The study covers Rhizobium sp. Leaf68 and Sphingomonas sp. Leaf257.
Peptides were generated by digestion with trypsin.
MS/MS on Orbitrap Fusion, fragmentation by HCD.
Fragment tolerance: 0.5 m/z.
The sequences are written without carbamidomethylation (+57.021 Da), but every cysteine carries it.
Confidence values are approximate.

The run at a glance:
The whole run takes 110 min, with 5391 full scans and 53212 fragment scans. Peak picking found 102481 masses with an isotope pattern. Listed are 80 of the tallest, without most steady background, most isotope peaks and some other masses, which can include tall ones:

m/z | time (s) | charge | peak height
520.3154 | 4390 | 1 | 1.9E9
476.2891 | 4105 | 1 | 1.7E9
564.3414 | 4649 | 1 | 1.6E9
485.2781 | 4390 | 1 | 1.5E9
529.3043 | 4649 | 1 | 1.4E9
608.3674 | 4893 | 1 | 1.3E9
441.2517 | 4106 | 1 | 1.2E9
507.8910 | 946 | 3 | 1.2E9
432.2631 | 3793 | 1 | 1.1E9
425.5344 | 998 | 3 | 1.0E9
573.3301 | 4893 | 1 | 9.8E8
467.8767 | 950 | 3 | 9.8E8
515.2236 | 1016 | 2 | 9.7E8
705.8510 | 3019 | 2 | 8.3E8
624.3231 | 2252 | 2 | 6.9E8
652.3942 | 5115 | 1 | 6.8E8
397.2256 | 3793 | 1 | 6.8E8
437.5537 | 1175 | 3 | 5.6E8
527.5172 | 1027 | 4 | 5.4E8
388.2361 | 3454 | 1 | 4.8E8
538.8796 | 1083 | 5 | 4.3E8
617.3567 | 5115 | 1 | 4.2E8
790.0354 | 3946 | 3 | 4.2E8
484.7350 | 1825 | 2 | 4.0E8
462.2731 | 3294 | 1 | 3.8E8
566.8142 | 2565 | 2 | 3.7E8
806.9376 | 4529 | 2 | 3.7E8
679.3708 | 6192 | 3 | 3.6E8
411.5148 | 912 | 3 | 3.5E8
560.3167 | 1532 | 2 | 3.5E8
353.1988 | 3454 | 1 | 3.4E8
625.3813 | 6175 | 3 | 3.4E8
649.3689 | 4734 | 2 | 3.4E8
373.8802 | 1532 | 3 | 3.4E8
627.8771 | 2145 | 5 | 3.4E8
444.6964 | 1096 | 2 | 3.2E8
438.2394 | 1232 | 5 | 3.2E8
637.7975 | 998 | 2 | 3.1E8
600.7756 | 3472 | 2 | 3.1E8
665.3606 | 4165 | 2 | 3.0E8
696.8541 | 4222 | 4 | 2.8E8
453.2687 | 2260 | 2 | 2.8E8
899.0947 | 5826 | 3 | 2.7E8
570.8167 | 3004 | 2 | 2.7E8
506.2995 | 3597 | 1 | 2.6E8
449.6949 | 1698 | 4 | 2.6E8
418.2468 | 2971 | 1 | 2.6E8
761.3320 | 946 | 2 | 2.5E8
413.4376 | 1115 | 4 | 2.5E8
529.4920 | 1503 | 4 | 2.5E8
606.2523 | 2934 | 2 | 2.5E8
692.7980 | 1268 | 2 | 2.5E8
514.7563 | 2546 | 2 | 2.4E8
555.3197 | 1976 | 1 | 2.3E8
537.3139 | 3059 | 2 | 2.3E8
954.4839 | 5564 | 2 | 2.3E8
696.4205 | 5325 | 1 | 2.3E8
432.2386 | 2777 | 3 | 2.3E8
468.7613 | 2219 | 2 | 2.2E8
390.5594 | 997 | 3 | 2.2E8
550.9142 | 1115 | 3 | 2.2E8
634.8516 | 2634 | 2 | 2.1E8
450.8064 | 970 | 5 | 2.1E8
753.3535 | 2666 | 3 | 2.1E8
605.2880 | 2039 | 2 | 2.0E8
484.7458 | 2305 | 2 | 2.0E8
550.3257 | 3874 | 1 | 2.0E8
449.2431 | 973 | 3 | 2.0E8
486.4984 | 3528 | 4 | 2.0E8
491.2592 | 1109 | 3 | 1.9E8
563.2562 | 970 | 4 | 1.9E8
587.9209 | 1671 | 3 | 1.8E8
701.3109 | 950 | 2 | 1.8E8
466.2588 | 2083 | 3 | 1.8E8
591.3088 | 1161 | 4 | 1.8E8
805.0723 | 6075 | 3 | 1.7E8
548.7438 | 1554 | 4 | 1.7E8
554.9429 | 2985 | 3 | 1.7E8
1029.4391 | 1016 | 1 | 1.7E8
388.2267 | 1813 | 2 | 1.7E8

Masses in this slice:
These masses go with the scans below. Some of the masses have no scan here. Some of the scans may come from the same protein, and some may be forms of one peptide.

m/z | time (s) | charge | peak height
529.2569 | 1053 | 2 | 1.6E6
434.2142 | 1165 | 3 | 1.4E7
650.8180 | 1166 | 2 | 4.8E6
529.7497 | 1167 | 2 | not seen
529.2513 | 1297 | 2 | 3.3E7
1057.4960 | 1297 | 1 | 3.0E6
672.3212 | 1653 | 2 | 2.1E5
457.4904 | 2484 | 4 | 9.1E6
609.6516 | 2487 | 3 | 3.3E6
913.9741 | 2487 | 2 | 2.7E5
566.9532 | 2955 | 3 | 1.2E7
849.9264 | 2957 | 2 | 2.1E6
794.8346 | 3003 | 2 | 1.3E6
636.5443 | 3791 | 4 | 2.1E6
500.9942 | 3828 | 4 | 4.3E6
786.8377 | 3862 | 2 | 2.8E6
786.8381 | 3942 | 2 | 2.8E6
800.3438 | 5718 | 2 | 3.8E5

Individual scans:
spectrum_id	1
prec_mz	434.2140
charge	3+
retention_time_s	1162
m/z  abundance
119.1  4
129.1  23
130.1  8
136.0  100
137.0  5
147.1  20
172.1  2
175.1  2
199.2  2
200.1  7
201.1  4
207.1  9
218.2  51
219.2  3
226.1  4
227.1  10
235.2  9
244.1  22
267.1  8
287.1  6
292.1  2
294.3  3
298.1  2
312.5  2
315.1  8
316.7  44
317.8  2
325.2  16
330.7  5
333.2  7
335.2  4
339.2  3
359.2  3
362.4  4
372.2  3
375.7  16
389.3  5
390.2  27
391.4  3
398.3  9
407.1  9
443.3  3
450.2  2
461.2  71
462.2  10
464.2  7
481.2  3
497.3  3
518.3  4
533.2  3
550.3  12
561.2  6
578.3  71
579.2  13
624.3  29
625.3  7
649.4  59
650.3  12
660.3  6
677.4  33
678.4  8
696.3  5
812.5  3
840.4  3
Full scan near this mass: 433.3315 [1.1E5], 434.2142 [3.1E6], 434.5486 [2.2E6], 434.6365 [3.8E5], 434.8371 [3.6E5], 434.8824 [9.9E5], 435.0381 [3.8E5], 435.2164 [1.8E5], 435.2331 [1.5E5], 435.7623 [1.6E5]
ID: SRYGNVYAGDAK, probability 0.99
Fragment assignments: 129.1 y(1)-H2O+, 136.0 immonium Y, 147.1 y(1)+, 200.1 y(2)-H2O+, 218.2 y(2)+, 226.1 b(2)-H2O+, 227.1 b(2)-NH3+, 244.1 b(2)+, 315.1 y(3)-H2O+, 333.2 y(3)+, 339.2 b(6)++, 372.2 y(4)-H2O+, 389.3 b(3)-H2O+, 390.2 y(4)+, 391.4 y(4)+ 13C, 407.1 b(3)+, 461.2 y(5)+, 462.2 y(5)+ 13C, 464.2 b(4)+, 550.3 a(5)+, 561.2 b(5)-NH3+, 578.3 b(5)+, 579.2 b(5)+ 13C, 624.3 y(6)+, 625.3 y(6)+ 13C, 660.3 b(6)-NH3+, 677.4 b(6)+, 678.4 b(6)+ 13C, 840.4 b(7)+

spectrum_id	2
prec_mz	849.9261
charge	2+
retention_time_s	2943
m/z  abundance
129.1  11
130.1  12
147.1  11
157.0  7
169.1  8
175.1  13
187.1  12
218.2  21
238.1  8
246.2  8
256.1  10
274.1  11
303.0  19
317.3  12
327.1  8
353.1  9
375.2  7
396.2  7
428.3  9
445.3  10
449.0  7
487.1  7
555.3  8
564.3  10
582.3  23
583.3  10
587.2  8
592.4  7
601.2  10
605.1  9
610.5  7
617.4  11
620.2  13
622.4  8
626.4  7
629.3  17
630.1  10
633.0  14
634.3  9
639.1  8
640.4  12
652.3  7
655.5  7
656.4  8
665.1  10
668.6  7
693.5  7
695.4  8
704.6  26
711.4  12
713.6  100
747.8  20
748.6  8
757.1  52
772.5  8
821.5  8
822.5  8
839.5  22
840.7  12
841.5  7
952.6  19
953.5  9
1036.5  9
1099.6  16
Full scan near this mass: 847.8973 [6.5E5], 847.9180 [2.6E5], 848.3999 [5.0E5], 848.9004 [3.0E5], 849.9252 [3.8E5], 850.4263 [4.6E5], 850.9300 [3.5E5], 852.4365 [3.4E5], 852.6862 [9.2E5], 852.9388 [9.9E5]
ID: ADSPAGTFLQEHQVAK, probability 0.99
Fragment assignments: 129.1 y(1)-H2O+, 130.1 y(1)-NH3+, 147.1 y(1)+, 169.1 b(2)-H2O+, 187.1 b(2)+, 218.2 y(2)+, 246.2 a(3)+, 256.1 b(3)-H2O+, 274.1 b(3)+, 317.3 y(3)+, 353.1 b(4)-H2O+, 428.3 y(4)-NH3+, 445.3 y(4)+, 564.3 y(5)-H2O+, 582.3 b(7)-H2O+ or y(5)+, 629.3 y(11)++, 665.1 y(12)++, 693.5 y(6)-H2O+, 711.4 y(6)+, 713.6 y(13)++, 757.1 y(14)++, 821.5 y(7)-H2O+, 822.5 y(7)-NH3+, 839.5 y(7)+, 952.6 y(8)+, 953.5 y(8)+ 13C, 1099.6 y(9)+

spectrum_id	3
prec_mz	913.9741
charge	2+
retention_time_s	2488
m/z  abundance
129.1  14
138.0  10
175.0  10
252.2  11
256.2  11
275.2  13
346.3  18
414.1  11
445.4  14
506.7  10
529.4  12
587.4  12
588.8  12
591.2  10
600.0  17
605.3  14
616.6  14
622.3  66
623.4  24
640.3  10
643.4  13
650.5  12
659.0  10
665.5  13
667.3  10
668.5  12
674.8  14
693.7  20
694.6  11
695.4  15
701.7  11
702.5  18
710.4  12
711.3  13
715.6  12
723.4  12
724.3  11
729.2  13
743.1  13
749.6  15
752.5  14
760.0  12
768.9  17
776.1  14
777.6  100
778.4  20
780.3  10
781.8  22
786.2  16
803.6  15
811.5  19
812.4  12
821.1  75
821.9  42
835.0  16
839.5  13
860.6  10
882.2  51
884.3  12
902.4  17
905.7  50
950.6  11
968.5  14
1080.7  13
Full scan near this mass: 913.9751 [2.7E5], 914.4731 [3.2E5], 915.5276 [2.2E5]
Relative to scan 2, this peptide measures about 128.10 Da heavier. Moved by the same mass: scan 2's y(1)+ to 275.2 (y(2)+ here), y(2)+ to 346.3 (y(3)+ here), y(3)+ to 445.4 (y(4)+ here), y(6)+ to 839.5 (y(7)+ here), y(8)+ to 1080.7 (y(9)+ here).
ID: ADSPAGTFLQEHQVAKK, probability 0.99
Fragment assignments: 129.1 y(1)-H2O+, 256.2 b(3)-H2O+, 275.2 y(2)+, 346.3 y(3)+, 414.1 a(5)+, 445.4 y(4)+, 710.4 y(6)+, 729.2 y(13)++ or b(8)-H2O+, 777.6 y(14)++, 821.1 y(15)++, 839.5 y(7)+, 860.6 b(9)+, 1080.7 y(9)+

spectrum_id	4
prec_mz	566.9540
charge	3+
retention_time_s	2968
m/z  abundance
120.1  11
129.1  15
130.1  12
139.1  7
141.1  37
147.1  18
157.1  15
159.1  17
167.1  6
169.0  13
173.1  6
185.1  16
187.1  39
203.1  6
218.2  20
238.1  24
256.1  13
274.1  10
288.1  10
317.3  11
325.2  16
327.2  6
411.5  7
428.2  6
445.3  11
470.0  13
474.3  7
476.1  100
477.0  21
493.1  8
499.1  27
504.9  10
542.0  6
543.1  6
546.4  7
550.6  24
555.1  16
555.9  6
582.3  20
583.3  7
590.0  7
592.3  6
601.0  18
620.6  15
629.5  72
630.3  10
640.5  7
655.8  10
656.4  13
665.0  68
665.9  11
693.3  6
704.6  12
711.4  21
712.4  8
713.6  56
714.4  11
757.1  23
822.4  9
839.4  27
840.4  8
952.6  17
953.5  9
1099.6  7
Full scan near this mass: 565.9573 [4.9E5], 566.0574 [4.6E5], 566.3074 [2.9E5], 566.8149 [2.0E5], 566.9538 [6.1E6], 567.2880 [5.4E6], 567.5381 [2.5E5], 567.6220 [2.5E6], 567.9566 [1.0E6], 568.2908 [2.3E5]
Same neutral mass as scan 2, at another charge and at about the same time. The peaks in common include scan 2's y(6)+, y(7)+, y(8)+, y(9)+, y(11)++, y(12)++, y(13)++ and y(14)++.
ID: ADSPAGTFLQEHQVAK, probability 0.99
Fragment assignments: 120.1 immonium F, 129.1 y(1)-H2O+, 147.1 y(1)+, 159.1 a(2)+ or y(3)++, 169.0 b(2)-H2O+, 187.1 b(2)+, 218.2 y(2)+, 256.1 b(3)-H2O+, 274.1 b(3)+, 317.3 y(3)+, 428.2 y(4)-NH3+, 445.3 y(4)+, 476.1 y(13)+++, 499.1 b(6)+ or y(14)-H2O+++, 550.6 y(9)++ or b(11)-H2O++, 582.3 y(5)+, 583.3 y(5)+ 13C, 601.0 y(10)++, 629.5 y(11)++, 665.0 y(12)++, 693.3 y(6)-H2O+, 711.4 y(6)+, 712.4 y(6)+ 13C, 713.6 y(13)++, 757.1 y(14)++, 822.4 y(7)-NH3+, 839.4 y(7)+, 840.4 y(7)+ 13C, 952.6 y(8)+, 953.5 y(8)+ 13C, 1099.6 y(9)+

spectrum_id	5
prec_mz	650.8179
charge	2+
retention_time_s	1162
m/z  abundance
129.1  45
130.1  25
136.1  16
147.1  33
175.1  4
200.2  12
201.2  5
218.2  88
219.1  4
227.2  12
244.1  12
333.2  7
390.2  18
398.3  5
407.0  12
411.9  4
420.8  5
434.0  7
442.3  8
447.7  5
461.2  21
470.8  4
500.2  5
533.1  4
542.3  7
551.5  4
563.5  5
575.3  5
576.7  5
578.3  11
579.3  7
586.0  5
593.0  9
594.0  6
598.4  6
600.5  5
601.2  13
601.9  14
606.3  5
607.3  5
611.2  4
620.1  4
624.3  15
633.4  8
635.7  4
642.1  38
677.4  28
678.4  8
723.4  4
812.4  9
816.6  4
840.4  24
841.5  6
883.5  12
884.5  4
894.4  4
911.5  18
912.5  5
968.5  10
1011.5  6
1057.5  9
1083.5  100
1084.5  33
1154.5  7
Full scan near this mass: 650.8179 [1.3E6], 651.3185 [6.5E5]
Same neutral mass as scan 1, in a different charge state and at about the same time. The peaks in common include that scan's b(5)+, b(6)+, b(7)+, y(1)+, y(2)+, y(3)+, y(5)+ and y(6)+.
ID: SRYGNVYAGDAK, probability 0.99
Fragment assignments: 129.1 y(1)-H2O+, 136.1 immonium Y, 147.1 y(1)+, 200.2 y(2)-H2O+, 218.2 y(2)+, 227.2 b(2)-NH3+, 244.1 b(2)+, 333.2 y(3)+, 390.2 y(4)+ or b(3)-NH3+, 461.2 y(5)+, 578.3 b(5)+, 606.3 y(6)-H2O+, 624.3 y(6)+, 642.1 parent-H2O++, 677.4 b(6)+, 678.4 b(6)+ 13C, 723.4 y(7)+, 812.4 a(7)+, 840.4 b(7)+, 841.5 b(7)+ 13C, 883.5 a(8)+, 911.5 b(8)+, 912.5 b(8)+ 13C, 968.5 b(9)+, 1057.5 y(10)+, 1083.5 b(10)+, 1084.5 b(10)+ 13C, 1154.5 b(11)+

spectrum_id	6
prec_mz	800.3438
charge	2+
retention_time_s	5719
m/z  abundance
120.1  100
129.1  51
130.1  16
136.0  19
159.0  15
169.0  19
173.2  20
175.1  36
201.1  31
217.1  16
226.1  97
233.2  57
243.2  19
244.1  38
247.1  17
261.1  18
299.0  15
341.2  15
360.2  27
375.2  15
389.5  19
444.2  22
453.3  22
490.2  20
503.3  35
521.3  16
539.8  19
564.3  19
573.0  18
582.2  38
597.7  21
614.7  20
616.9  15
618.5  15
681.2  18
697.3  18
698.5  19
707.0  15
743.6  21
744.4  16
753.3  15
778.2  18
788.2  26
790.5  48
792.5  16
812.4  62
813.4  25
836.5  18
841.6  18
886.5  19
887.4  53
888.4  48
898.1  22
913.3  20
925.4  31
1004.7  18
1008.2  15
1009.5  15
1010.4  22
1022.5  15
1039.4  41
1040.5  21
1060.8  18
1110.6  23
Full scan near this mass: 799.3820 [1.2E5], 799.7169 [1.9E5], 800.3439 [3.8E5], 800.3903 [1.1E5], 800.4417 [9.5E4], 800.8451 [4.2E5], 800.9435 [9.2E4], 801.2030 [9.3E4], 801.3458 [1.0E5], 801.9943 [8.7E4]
ID: [Carbamyl]-SLMDANIDDEMFR, probability 0.85 or none of these, probability 0.15
Fragment assignments: 120.1 immonium F, 175.1 y(1)+, 226.1 b(2)-H2O+, 244.1 b(2)+, 375.2 b(3)+, 453.3 y(3)+, 490.2 b(4)+, 582.2 y(4)+, 697.3 y(5)+, 812.4 y(6)+, 813.4 y(6)+ 13C, 925.4 y(7)+, 1039.4 y(8)+, 1040.5 y(8)+ 13C, 1110.6 y(9)+

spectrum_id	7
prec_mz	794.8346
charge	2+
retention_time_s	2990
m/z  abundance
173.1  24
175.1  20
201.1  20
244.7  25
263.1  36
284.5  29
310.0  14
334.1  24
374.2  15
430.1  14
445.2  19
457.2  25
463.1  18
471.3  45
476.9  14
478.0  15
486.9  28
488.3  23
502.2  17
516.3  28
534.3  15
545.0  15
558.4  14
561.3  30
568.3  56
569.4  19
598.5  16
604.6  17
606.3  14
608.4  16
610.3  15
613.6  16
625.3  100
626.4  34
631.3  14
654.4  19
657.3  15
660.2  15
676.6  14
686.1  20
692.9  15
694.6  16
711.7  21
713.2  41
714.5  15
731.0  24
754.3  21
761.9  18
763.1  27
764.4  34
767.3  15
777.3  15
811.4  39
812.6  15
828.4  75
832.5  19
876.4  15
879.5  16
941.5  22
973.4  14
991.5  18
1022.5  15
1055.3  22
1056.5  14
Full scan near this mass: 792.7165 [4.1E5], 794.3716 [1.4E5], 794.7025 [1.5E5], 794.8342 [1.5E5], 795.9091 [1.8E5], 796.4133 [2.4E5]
ID: SLM[Oxidation]DANIDDEM[Oxidation]FR, probability 0.99
Fragment assignments: 173.1 a(2)+, 175.1 y(1)+, 201.1 b(2)+, 445.2 b(4)-H2O+, 463.1 b(4)+, 471.3 y(7)++, 516.3 b(5)-H2O+, 534.3 b(5)+, 631.3 b(6)-NH3+, 713.2 y(5)+, 828.4 y(6)+, 876.4 b(8)+, 941.5 y(7)+, 973.4 b(9)-H2O+, 991.5 b(9)+, 1055.3 y(8)+, 1056.5 y(8)+ 13C

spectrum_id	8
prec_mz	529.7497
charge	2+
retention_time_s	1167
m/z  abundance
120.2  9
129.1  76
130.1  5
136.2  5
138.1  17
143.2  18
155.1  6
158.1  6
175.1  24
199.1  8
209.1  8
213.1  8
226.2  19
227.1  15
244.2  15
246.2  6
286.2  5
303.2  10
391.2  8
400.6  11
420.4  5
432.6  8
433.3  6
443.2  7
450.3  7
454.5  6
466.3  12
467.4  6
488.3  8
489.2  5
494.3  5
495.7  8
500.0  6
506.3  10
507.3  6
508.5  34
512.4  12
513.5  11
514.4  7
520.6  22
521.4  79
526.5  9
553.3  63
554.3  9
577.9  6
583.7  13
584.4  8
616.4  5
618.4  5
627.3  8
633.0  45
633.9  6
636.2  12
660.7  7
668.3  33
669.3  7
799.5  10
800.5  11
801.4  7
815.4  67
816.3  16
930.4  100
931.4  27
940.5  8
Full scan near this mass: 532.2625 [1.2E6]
ID: KDFN[Deamidated]SYGAR, probability 0.99
Fragment assignments: 120.2 immonium F, 136.2 immonium Y, 158.1 y(1)-NH3+, 175.1 y(1)+, 226.2 b(2)-H2O+, 244.2 b(2)+, 246.2 y(2)+, 286.2 y(3)-NH3+, 303.2 y(3)+, 391.2 b(3)+, 466.3 y(4)+, 488.3 b(4)-H2O+, 506.3 b(4)+, 520.6 parent-H2O++, 553.3 y(5)+, 554.3 y(5)+ 13C, 668.3 y(6)+, 669.3 y(6)+ 13C, 815.4 y(7)+, 816.3 y(7)+ 13C, 930.4 y(8)+, 931.4 y(8)+ 13C

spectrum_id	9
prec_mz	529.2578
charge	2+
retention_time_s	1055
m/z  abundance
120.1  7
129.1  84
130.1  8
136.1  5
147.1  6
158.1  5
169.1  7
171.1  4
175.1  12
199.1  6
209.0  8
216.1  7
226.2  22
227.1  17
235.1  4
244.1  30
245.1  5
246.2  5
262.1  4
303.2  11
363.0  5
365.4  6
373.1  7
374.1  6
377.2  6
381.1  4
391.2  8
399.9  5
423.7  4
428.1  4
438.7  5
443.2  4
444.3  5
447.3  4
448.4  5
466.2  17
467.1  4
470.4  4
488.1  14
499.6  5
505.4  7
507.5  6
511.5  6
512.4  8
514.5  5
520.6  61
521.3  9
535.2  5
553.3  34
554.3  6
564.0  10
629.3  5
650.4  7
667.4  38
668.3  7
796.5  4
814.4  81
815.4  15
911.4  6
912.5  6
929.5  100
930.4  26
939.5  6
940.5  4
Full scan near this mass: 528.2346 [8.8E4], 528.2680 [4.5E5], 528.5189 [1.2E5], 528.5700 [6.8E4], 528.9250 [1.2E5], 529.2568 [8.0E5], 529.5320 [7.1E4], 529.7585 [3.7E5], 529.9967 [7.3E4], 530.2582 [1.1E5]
Against scan 8, this peptide measures about 0.98 Da lighter. The peaks in common include that scan's b(2)+, b(3)+, y(1)+, y(3)+, y(4)+ and y(5)+.
ID: KDFNSYGAR, probability 0.99
Fragment assignments: 120.1 immonium F, 136.1 immonium Y, 158.1 y(1)-NH3+, 175.1 y(1)+, 216.1 a(2)+, 226.2 b(2)-H2O+, 244.1 b(2)+, 303.2 y(3)+, 391.2 b(3)+, 466.2 y(4)+, 467.1 y(4)+ 13C, 505.4 b(4)+, 520.6 parent-H2O++, 553.3 y(5)+, 554.3 y(5)+ 13C, 650.4 y(6)-NH3+, 667.4 y(6)+, 668.3 y(6)+ 13C, 796.5 y(7)-H2O+, 814.4 y(7)+, 815.4 y(7)+ 13C, 911.4 y(8)-H2O+, 912.5 y(8)-NH3+, 929.5 y(8)+, 930.4 y(8)+ 13C

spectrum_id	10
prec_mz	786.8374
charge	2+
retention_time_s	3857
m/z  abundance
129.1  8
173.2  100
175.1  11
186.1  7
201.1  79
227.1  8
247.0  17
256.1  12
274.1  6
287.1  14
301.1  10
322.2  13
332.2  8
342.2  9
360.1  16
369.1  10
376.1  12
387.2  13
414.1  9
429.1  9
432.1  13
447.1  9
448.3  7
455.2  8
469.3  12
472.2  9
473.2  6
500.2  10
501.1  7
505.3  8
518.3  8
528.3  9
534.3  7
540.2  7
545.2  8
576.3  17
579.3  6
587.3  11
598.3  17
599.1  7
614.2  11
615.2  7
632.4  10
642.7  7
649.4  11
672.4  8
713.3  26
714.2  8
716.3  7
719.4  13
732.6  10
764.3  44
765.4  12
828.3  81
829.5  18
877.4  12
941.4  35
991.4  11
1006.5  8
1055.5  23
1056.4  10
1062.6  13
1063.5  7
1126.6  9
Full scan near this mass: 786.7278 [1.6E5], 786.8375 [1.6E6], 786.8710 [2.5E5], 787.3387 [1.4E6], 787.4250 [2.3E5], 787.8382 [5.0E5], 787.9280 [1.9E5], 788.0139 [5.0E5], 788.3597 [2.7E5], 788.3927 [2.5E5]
Against scan 7, this peptide measures about 15.99 Da lighter. Recurring here: that scan's b(2)+, y(1)+, y(5)+, y(6)+, y(7)+ and y(8)+. Shifted by that mass: scan 7's b(4)+ to 447.1, b(5)+ to 518.3.
ID: SLMDANIDDEM[Oxidation]FR, probability 0.99
Fragment assignments: 173.2 a(2)+, 175.1 y(1)+, 201.1 b(2)+, 322.2 y(2)+, 332.2 b(3)+, 429.1 b(4)-H2O+, 447.1 b(4)+, 469.3 y(3)+, 500.2 b(5)-H2O+, 518.3 b(5)+, 528.3 y(8)++, 598.3 y(4)+, 599.1 y(4)+ 13C, 614.2 b(6)-H2O+, 713.3 y(5)+, 714.2 y(5)+ 13C, 828.3 y(6)+, 829.5 y(6)+ 13C, 941.4 y(7)+, 1055.5 y(8)+, 1056.4 y(8)+ 13C, 1126.6 y(9)+

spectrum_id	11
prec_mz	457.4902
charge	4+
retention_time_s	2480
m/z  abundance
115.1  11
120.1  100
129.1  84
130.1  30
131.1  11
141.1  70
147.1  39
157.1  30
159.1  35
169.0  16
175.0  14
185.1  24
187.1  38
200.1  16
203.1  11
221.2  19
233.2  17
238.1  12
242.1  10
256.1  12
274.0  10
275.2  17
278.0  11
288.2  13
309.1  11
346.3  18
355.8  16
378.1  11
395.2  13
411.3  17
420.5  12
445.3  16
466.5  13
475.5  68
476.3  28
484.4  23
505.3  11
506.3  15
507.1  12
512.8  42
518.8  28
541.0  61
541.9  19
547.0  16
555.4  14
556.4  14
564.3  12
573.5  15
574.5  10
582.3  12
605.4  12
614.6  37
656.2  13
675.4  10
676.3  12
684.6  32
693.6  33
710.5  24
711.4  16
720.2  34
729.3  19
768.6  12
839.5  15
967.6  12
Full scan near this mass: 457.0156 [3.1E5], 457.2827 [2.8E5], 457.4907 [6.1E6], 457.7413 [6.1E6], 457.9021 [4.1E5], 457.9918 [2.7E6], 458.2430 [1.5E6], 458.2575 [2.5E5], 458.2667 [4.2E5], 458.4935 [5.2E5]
The same neutral mass as scan 3, at another charge and at about the same time. Shared peaks include scan 3's y(2)+, y(3)+, y(4)+, y(6)+ and y(7)+.
ID: ADSPAGTFLQEHQVAKK, probability 0.99
Fragment assignments: 120.1 immonium F, 129.1 y(1)-H2O+, 147.1 y(1)+, 159.1 a(2)+, 169.0 b(2)-H2O+, 187.1 b(2)+, 256.1 b(3)-H2O+, 275.2 y(2)+, 346.3 y(3)+, 355.8 y(6)++, 420.5 y(7)++, 445.3 y(4)+, 484.4 y(8)++, 541.0 y(9)++, 555.4 y(5)-H2O+, 573.5 y(5)+, 582.3 b(7)-H2O+, 614.6 y(10)++, 693.6 y(12)++, 710.5 y(6)+, 729.3 y(13)++ or b(8)-H2O+, 839.5 y(7)+, 967.6 y(8)+

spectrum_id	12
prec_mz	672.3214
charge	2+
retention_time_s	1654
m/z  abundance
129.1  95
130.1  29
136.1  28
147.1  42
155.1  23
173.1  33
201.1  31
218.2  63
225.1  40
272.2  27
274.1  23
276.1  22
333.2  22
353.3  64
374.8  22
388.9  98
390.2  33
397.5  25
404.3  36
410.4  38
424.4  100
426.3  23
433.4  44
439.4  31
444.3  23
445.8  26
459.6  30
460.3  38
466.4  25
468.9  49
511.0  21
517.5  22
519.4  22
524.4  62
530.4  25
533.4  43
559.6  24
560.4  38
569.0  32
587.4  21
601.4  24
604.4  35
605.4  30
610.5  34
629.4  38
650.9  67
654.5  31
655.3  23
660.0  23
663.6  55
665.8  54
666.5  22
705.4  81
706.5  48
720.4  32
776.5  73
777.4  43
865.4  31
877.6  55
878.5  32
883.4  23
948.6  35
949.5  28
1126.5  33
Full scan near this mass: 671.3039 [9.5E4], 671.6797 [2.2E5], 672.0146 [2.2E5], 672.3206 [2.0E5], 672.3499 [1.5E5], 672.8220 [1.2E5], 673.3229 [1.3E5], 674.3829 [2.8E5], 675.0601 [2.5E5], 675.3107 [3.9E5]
ID: [Carbamyl]-SRYGNVYAGDAK, probability 0.40 or none of these, probability 0.60
Fragment assignments: 129.1 y(1)-H2O+, 136.1 immonium Y, 147.1 y(1)+, 218.2 y(2)+, 333.2 y(3)+, 390.2 y(4)+, 444.3 y(5)-NH3+, 663.6 parent-H2O++, 720.4 b(6)+, 883.4 b(7)+, 1126.5 b(10)+

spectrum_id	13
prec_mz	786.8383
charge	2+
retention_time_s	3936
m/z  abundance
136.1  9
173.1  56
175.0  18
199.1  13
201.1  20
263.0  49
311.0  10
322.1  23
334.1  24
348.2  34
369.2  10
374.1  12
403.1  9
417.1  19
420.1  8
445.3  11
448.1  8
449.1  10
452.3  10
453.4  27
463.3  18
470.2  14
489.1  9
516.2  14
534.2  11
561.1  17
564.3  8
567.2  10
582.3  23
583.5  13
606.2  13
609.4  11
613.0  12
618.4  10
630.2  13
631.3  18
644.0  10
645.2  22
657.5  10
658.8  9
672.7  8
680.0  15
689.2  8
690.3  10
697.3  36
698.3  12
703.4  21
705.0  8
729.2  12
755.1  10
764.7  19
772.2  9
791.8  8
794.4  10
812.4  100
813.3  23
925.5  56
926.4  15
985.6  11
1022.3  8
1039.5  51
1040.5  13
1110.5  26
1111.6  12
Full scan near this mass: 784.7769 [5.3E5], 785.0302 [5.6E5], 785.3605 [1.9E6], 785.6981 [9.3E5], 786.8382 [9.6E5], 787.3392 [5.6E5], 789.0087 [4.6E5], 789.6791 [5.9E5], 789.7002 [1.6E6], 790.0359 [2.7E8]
The same precursor as scan 10. A modification may sit on another residue here, which would move the fragments between the two sites. Recurring here: that scan's b(2)+, y(1)+ and y(2)+.
ID: SLM[Oxidation]DANIDDEMFR, probability 0.99
Fragment assignments: 173.1 a(2)+, 175.0 y(1)+, 201.1 b(2)+, 322.1 y(2)+, 348.2 b(3)+, 453.4 y(3)+, 463.3 b(4)+ or y(7)++, 516.2 b(5)-H2O+, 534.2 b(5)+, 564.3 y(4)-H2O+, 582.3 y(4)+, 631.3 b(6)-NH3+, 697.3 y(5)+, 698.3 y(5)+ 13C, 812.4 y(6)+, 813.3 y(6)+ 13C, 925.5 y(7)+, 926.4 y(7)+ 13C, 1039.5 y(8)+, 1040.5 y(8)+ 13C, 1110.5 y(9)+, 1111.6 y(9)+ 13C

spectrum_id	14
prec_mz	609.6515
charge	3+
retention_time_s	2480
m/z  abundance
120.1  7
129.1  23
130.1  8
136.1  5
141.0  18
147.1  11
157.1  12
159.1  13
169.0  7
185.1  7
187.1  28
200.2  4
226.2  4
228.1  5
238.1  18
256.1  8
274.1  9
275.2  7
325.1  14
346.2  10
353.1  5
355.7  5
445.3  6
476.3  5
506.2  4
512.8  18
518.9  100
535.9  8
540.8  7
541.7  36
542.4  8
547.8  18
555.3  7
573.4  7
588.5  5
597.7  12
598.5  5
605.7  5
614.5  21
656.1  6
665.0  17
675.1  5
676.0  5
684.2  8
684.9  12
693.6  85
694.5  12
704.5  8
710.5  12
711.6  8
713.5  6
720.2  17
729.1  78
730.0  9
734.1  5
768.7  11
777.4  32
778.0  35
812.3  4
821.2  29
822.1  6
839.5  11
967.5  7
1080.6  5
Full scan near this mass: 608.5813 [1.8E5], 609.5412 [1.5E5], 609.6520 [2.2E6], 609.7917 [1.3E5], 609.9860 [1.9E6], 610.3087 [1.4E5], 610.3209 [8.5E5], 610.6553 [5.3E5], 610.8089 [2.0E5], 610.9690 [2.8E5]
Same neutral mass as scan 3, at another charge and at about the same time. Shared peaks include scan 3's y(3)+, y(4)+, y(6)+, y(7)+, y(9)+ and y(15)++.
ID: ADSPAGTFLQEHQVAKK, probability 0.99
Fragment assignments: 120.1 immonium F, 129.1 y(1)-H2O+, 147.1 y(1)+, 159.1 a(2)+, 169.0 b(2)-H2O+, 187.1 b(2)+, 256.1 b(3)-H2O+, 274.1 b(3)+, 346.2 y(3)+, 353.1 b(4)-H2O+, 355.7 y(6)++, 445.3 y(4)+, 518.9 y(14)+++, 540.8 y(9)++, 547.8 y(15)+++, 573.4 y(5)+, 614.5 y(10)++, 665.0 y(11)++, 693.6 y(12)++, 710.5 y(6)+, 729.1 y(13)++, 821.2 y(15)++, 839.5 y(7)+, 967.5 y(8)+, 1080.6 y(9)+

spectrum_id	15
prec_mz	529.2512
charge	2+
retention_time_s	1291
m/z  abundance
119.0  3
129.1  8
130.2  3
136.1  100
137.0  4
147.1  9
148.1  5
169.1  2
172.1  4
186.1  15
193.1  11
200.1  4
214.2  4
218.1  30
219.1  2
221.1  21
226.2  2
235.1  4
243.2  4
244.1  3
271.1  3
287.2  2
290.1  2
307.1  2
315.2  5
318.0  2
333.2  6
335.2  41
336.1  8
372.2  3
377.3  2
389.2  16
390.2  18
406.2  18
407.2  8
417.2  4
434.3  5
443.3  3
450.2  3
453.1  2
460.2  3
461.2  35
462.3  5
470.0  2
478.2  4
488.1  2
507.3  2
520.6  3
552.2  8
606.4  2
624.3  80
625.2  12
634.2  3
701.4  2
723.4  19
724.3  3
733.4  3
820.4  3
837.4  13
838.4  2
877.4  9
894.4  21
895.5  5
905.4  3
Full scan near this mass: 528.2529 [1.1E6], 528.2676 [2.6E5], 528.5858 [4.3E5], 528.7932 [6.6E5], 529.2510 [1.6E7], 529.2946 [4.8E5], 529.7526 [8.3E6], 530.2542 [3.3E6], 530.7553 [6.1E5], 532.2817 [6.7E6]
Relative to scan 1, this peptide measures about 243.13 Da lighter. The peaks in common include that scan's y(1)+, y(2)+, y(3)+, y(4)+, y(5)+ and y(6)+. Moved by the same mass: scan 1's b(4)+ to 221.1 (b(2)+ here), b(5)+ to 335.2 (b(3)+ here), b(6)+ to 434.3 (b(4)+ here).
ID: YGNVYAGDAK, probability 0.99
Fragment assignments: 129.1 y(1)-H2O+, 147.1 y(1)+, 193.1 a(2)+, 200.1 y(2)-H2O+, 218.1 y(2)+, 221.1 b(2)+, 307.1 a(3)+, 315.2 y(3)-H2O+, 318.0 b(3)-NH3+, 333.2 y(3)+, 335.2 b(3)+, 372.2 y(4)-H2O+, 390.2 y(4)+, 406.2 a(4)+, 417.2 b(4)-NH3+, 434.3 b(4)+, 443.3 y(5)-H2O+, 461.2 y(5)+, 462.3 y(5)+ 13C, 624.3 y(6)+, 625.2 y(6)+ 13C, 723.4 y(7)+, 724.3 y(7)+ 13C, 820.4 y(8)-NH3+, 837.4 y(8)+, 838.4 y(8)+ 13C, 877.4 y(9)-NH3+, 894.4 y(9)+, 895.5 y(9)+ 13C

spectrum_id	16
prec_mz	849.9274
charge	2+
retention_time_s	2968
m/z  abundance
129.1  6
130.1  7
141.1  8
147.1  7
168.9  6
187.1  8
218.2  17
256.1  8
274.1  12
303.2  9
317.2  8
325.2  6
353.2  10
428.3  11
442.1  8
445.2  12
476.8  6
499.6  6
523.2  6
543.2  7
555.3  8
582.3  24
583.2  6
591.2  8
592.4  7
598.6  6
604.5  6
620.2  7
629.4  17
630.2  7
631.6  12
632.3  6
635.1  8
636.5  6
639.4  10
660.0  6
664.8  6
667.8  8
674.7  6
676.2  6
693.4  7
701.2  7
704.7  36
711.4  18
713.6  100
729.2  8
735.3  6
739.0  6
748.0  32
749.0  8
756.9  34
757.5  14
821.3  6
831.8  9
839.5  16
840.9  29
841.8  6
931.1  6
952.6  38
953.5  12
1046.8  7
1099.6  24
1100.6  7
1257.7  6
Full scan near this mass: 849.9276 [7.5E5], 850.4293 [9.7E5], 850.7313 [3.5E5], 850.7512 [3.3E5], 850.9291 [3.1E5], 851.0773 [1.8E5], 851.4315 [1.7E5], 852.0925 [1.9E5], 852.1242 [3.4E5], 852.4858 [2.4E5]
The same neutral mass as scan 4, in a different charge state and at about the same time. Recurring here: scan 4's y(6)+, y(7)+, y(8)+, y(9)+, y(11)++, y(12)++, y(13)++ and y(14)++.
ID: ADSPAGTFLQEHQVAK, probability 0.99
Fragment assignments: 129.1 y(1)-H2O+, 130.1 y(1)-NH3+, 147.1 y(1)+, 187.1 b(2)+, 218.2 y(2)+, 256.1 b(3)-H2O+, 274.1 b(3)+, 317.2 y(3)+, 353.2 b(4)-H2O+, 428.3 y(4)-NH3+, 442.1 b(5)+, 445.2 y(4)+, 476.8 y(8)++, 582.3 b(7)-H2O+ or y(5)+, 629.4 y(11)++, 664.8 y(12)++, 693.4 y(6)-H2O+, 704.7 y(13)-H2O++, 711.4 y(6)+, 713.6 y(13)++, 748.0 y(14)-H2O++, 756.9 y(14)++, 839.5 y(7)+, 840.9 parent-H2O++, 952.6 y(8)+, 953.5 y(8)+ 13C, 1099.6 y(9)+, 1257.7 y(11)+

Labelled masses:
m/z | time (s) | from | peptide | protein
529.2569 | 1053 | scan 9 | KDFNSYGAR | acnA
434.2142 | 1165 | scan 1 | SRYGNVYAGDAK | acnA
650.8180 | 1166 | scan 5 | SRYGNVYAGDAK | acnA
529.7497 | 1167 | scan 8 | KDFN[Deamidated]SYGAR | acnA
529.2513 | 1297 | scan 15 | YGNVYAGDAK | acnA
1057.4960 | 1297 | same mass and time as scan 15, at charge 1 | YGNVYAGDAK | acnA
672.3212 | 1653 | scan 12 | [Carbamyl]-SRYGNVYAGDAK (only a guess) | acnA, if the peptide is right
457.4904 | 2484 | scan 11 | ADSPAGTFLQEHQVAKK | acnA
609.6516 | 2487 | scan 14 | ADSPAGTFLQEHQVAKK | acnA
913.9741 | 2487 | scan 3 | ADSPAGTFLQEHQVAKK | acnA
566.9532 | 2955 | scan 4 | ADSPAGTFLQEHQVAK | acnA
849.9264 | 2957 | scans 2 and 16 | ADSPAGTFLQEHQVAK | acnA
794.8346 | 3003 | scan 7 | SLM[Oxidation]DANIDDEM[Oxidation]FR | acnA
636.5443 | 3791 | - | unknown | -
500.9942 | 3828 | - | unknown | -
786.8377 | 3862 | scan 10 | SLMDANIDDEM[Oxidation]FR | acnA
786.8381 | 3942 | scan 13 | SLM[Oxidation]DANIDDEMFR | acnA
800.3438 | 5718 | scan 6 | [Carbamyl]-SLMDANIDDEMFR | acnA

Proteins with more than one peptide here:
- Scans 1, 2, 3, 4, 5, 6, 7, 8, 9, 10, 11, 13, 14, 15 and 16: 6 peptides of Aconitate hydratase (acnA, A0ABU5LTU5, Sphingomonas sanguinis). These scans cover residues 601-625 and 691-715 of its 895 residues. Scan 12 may belong here too.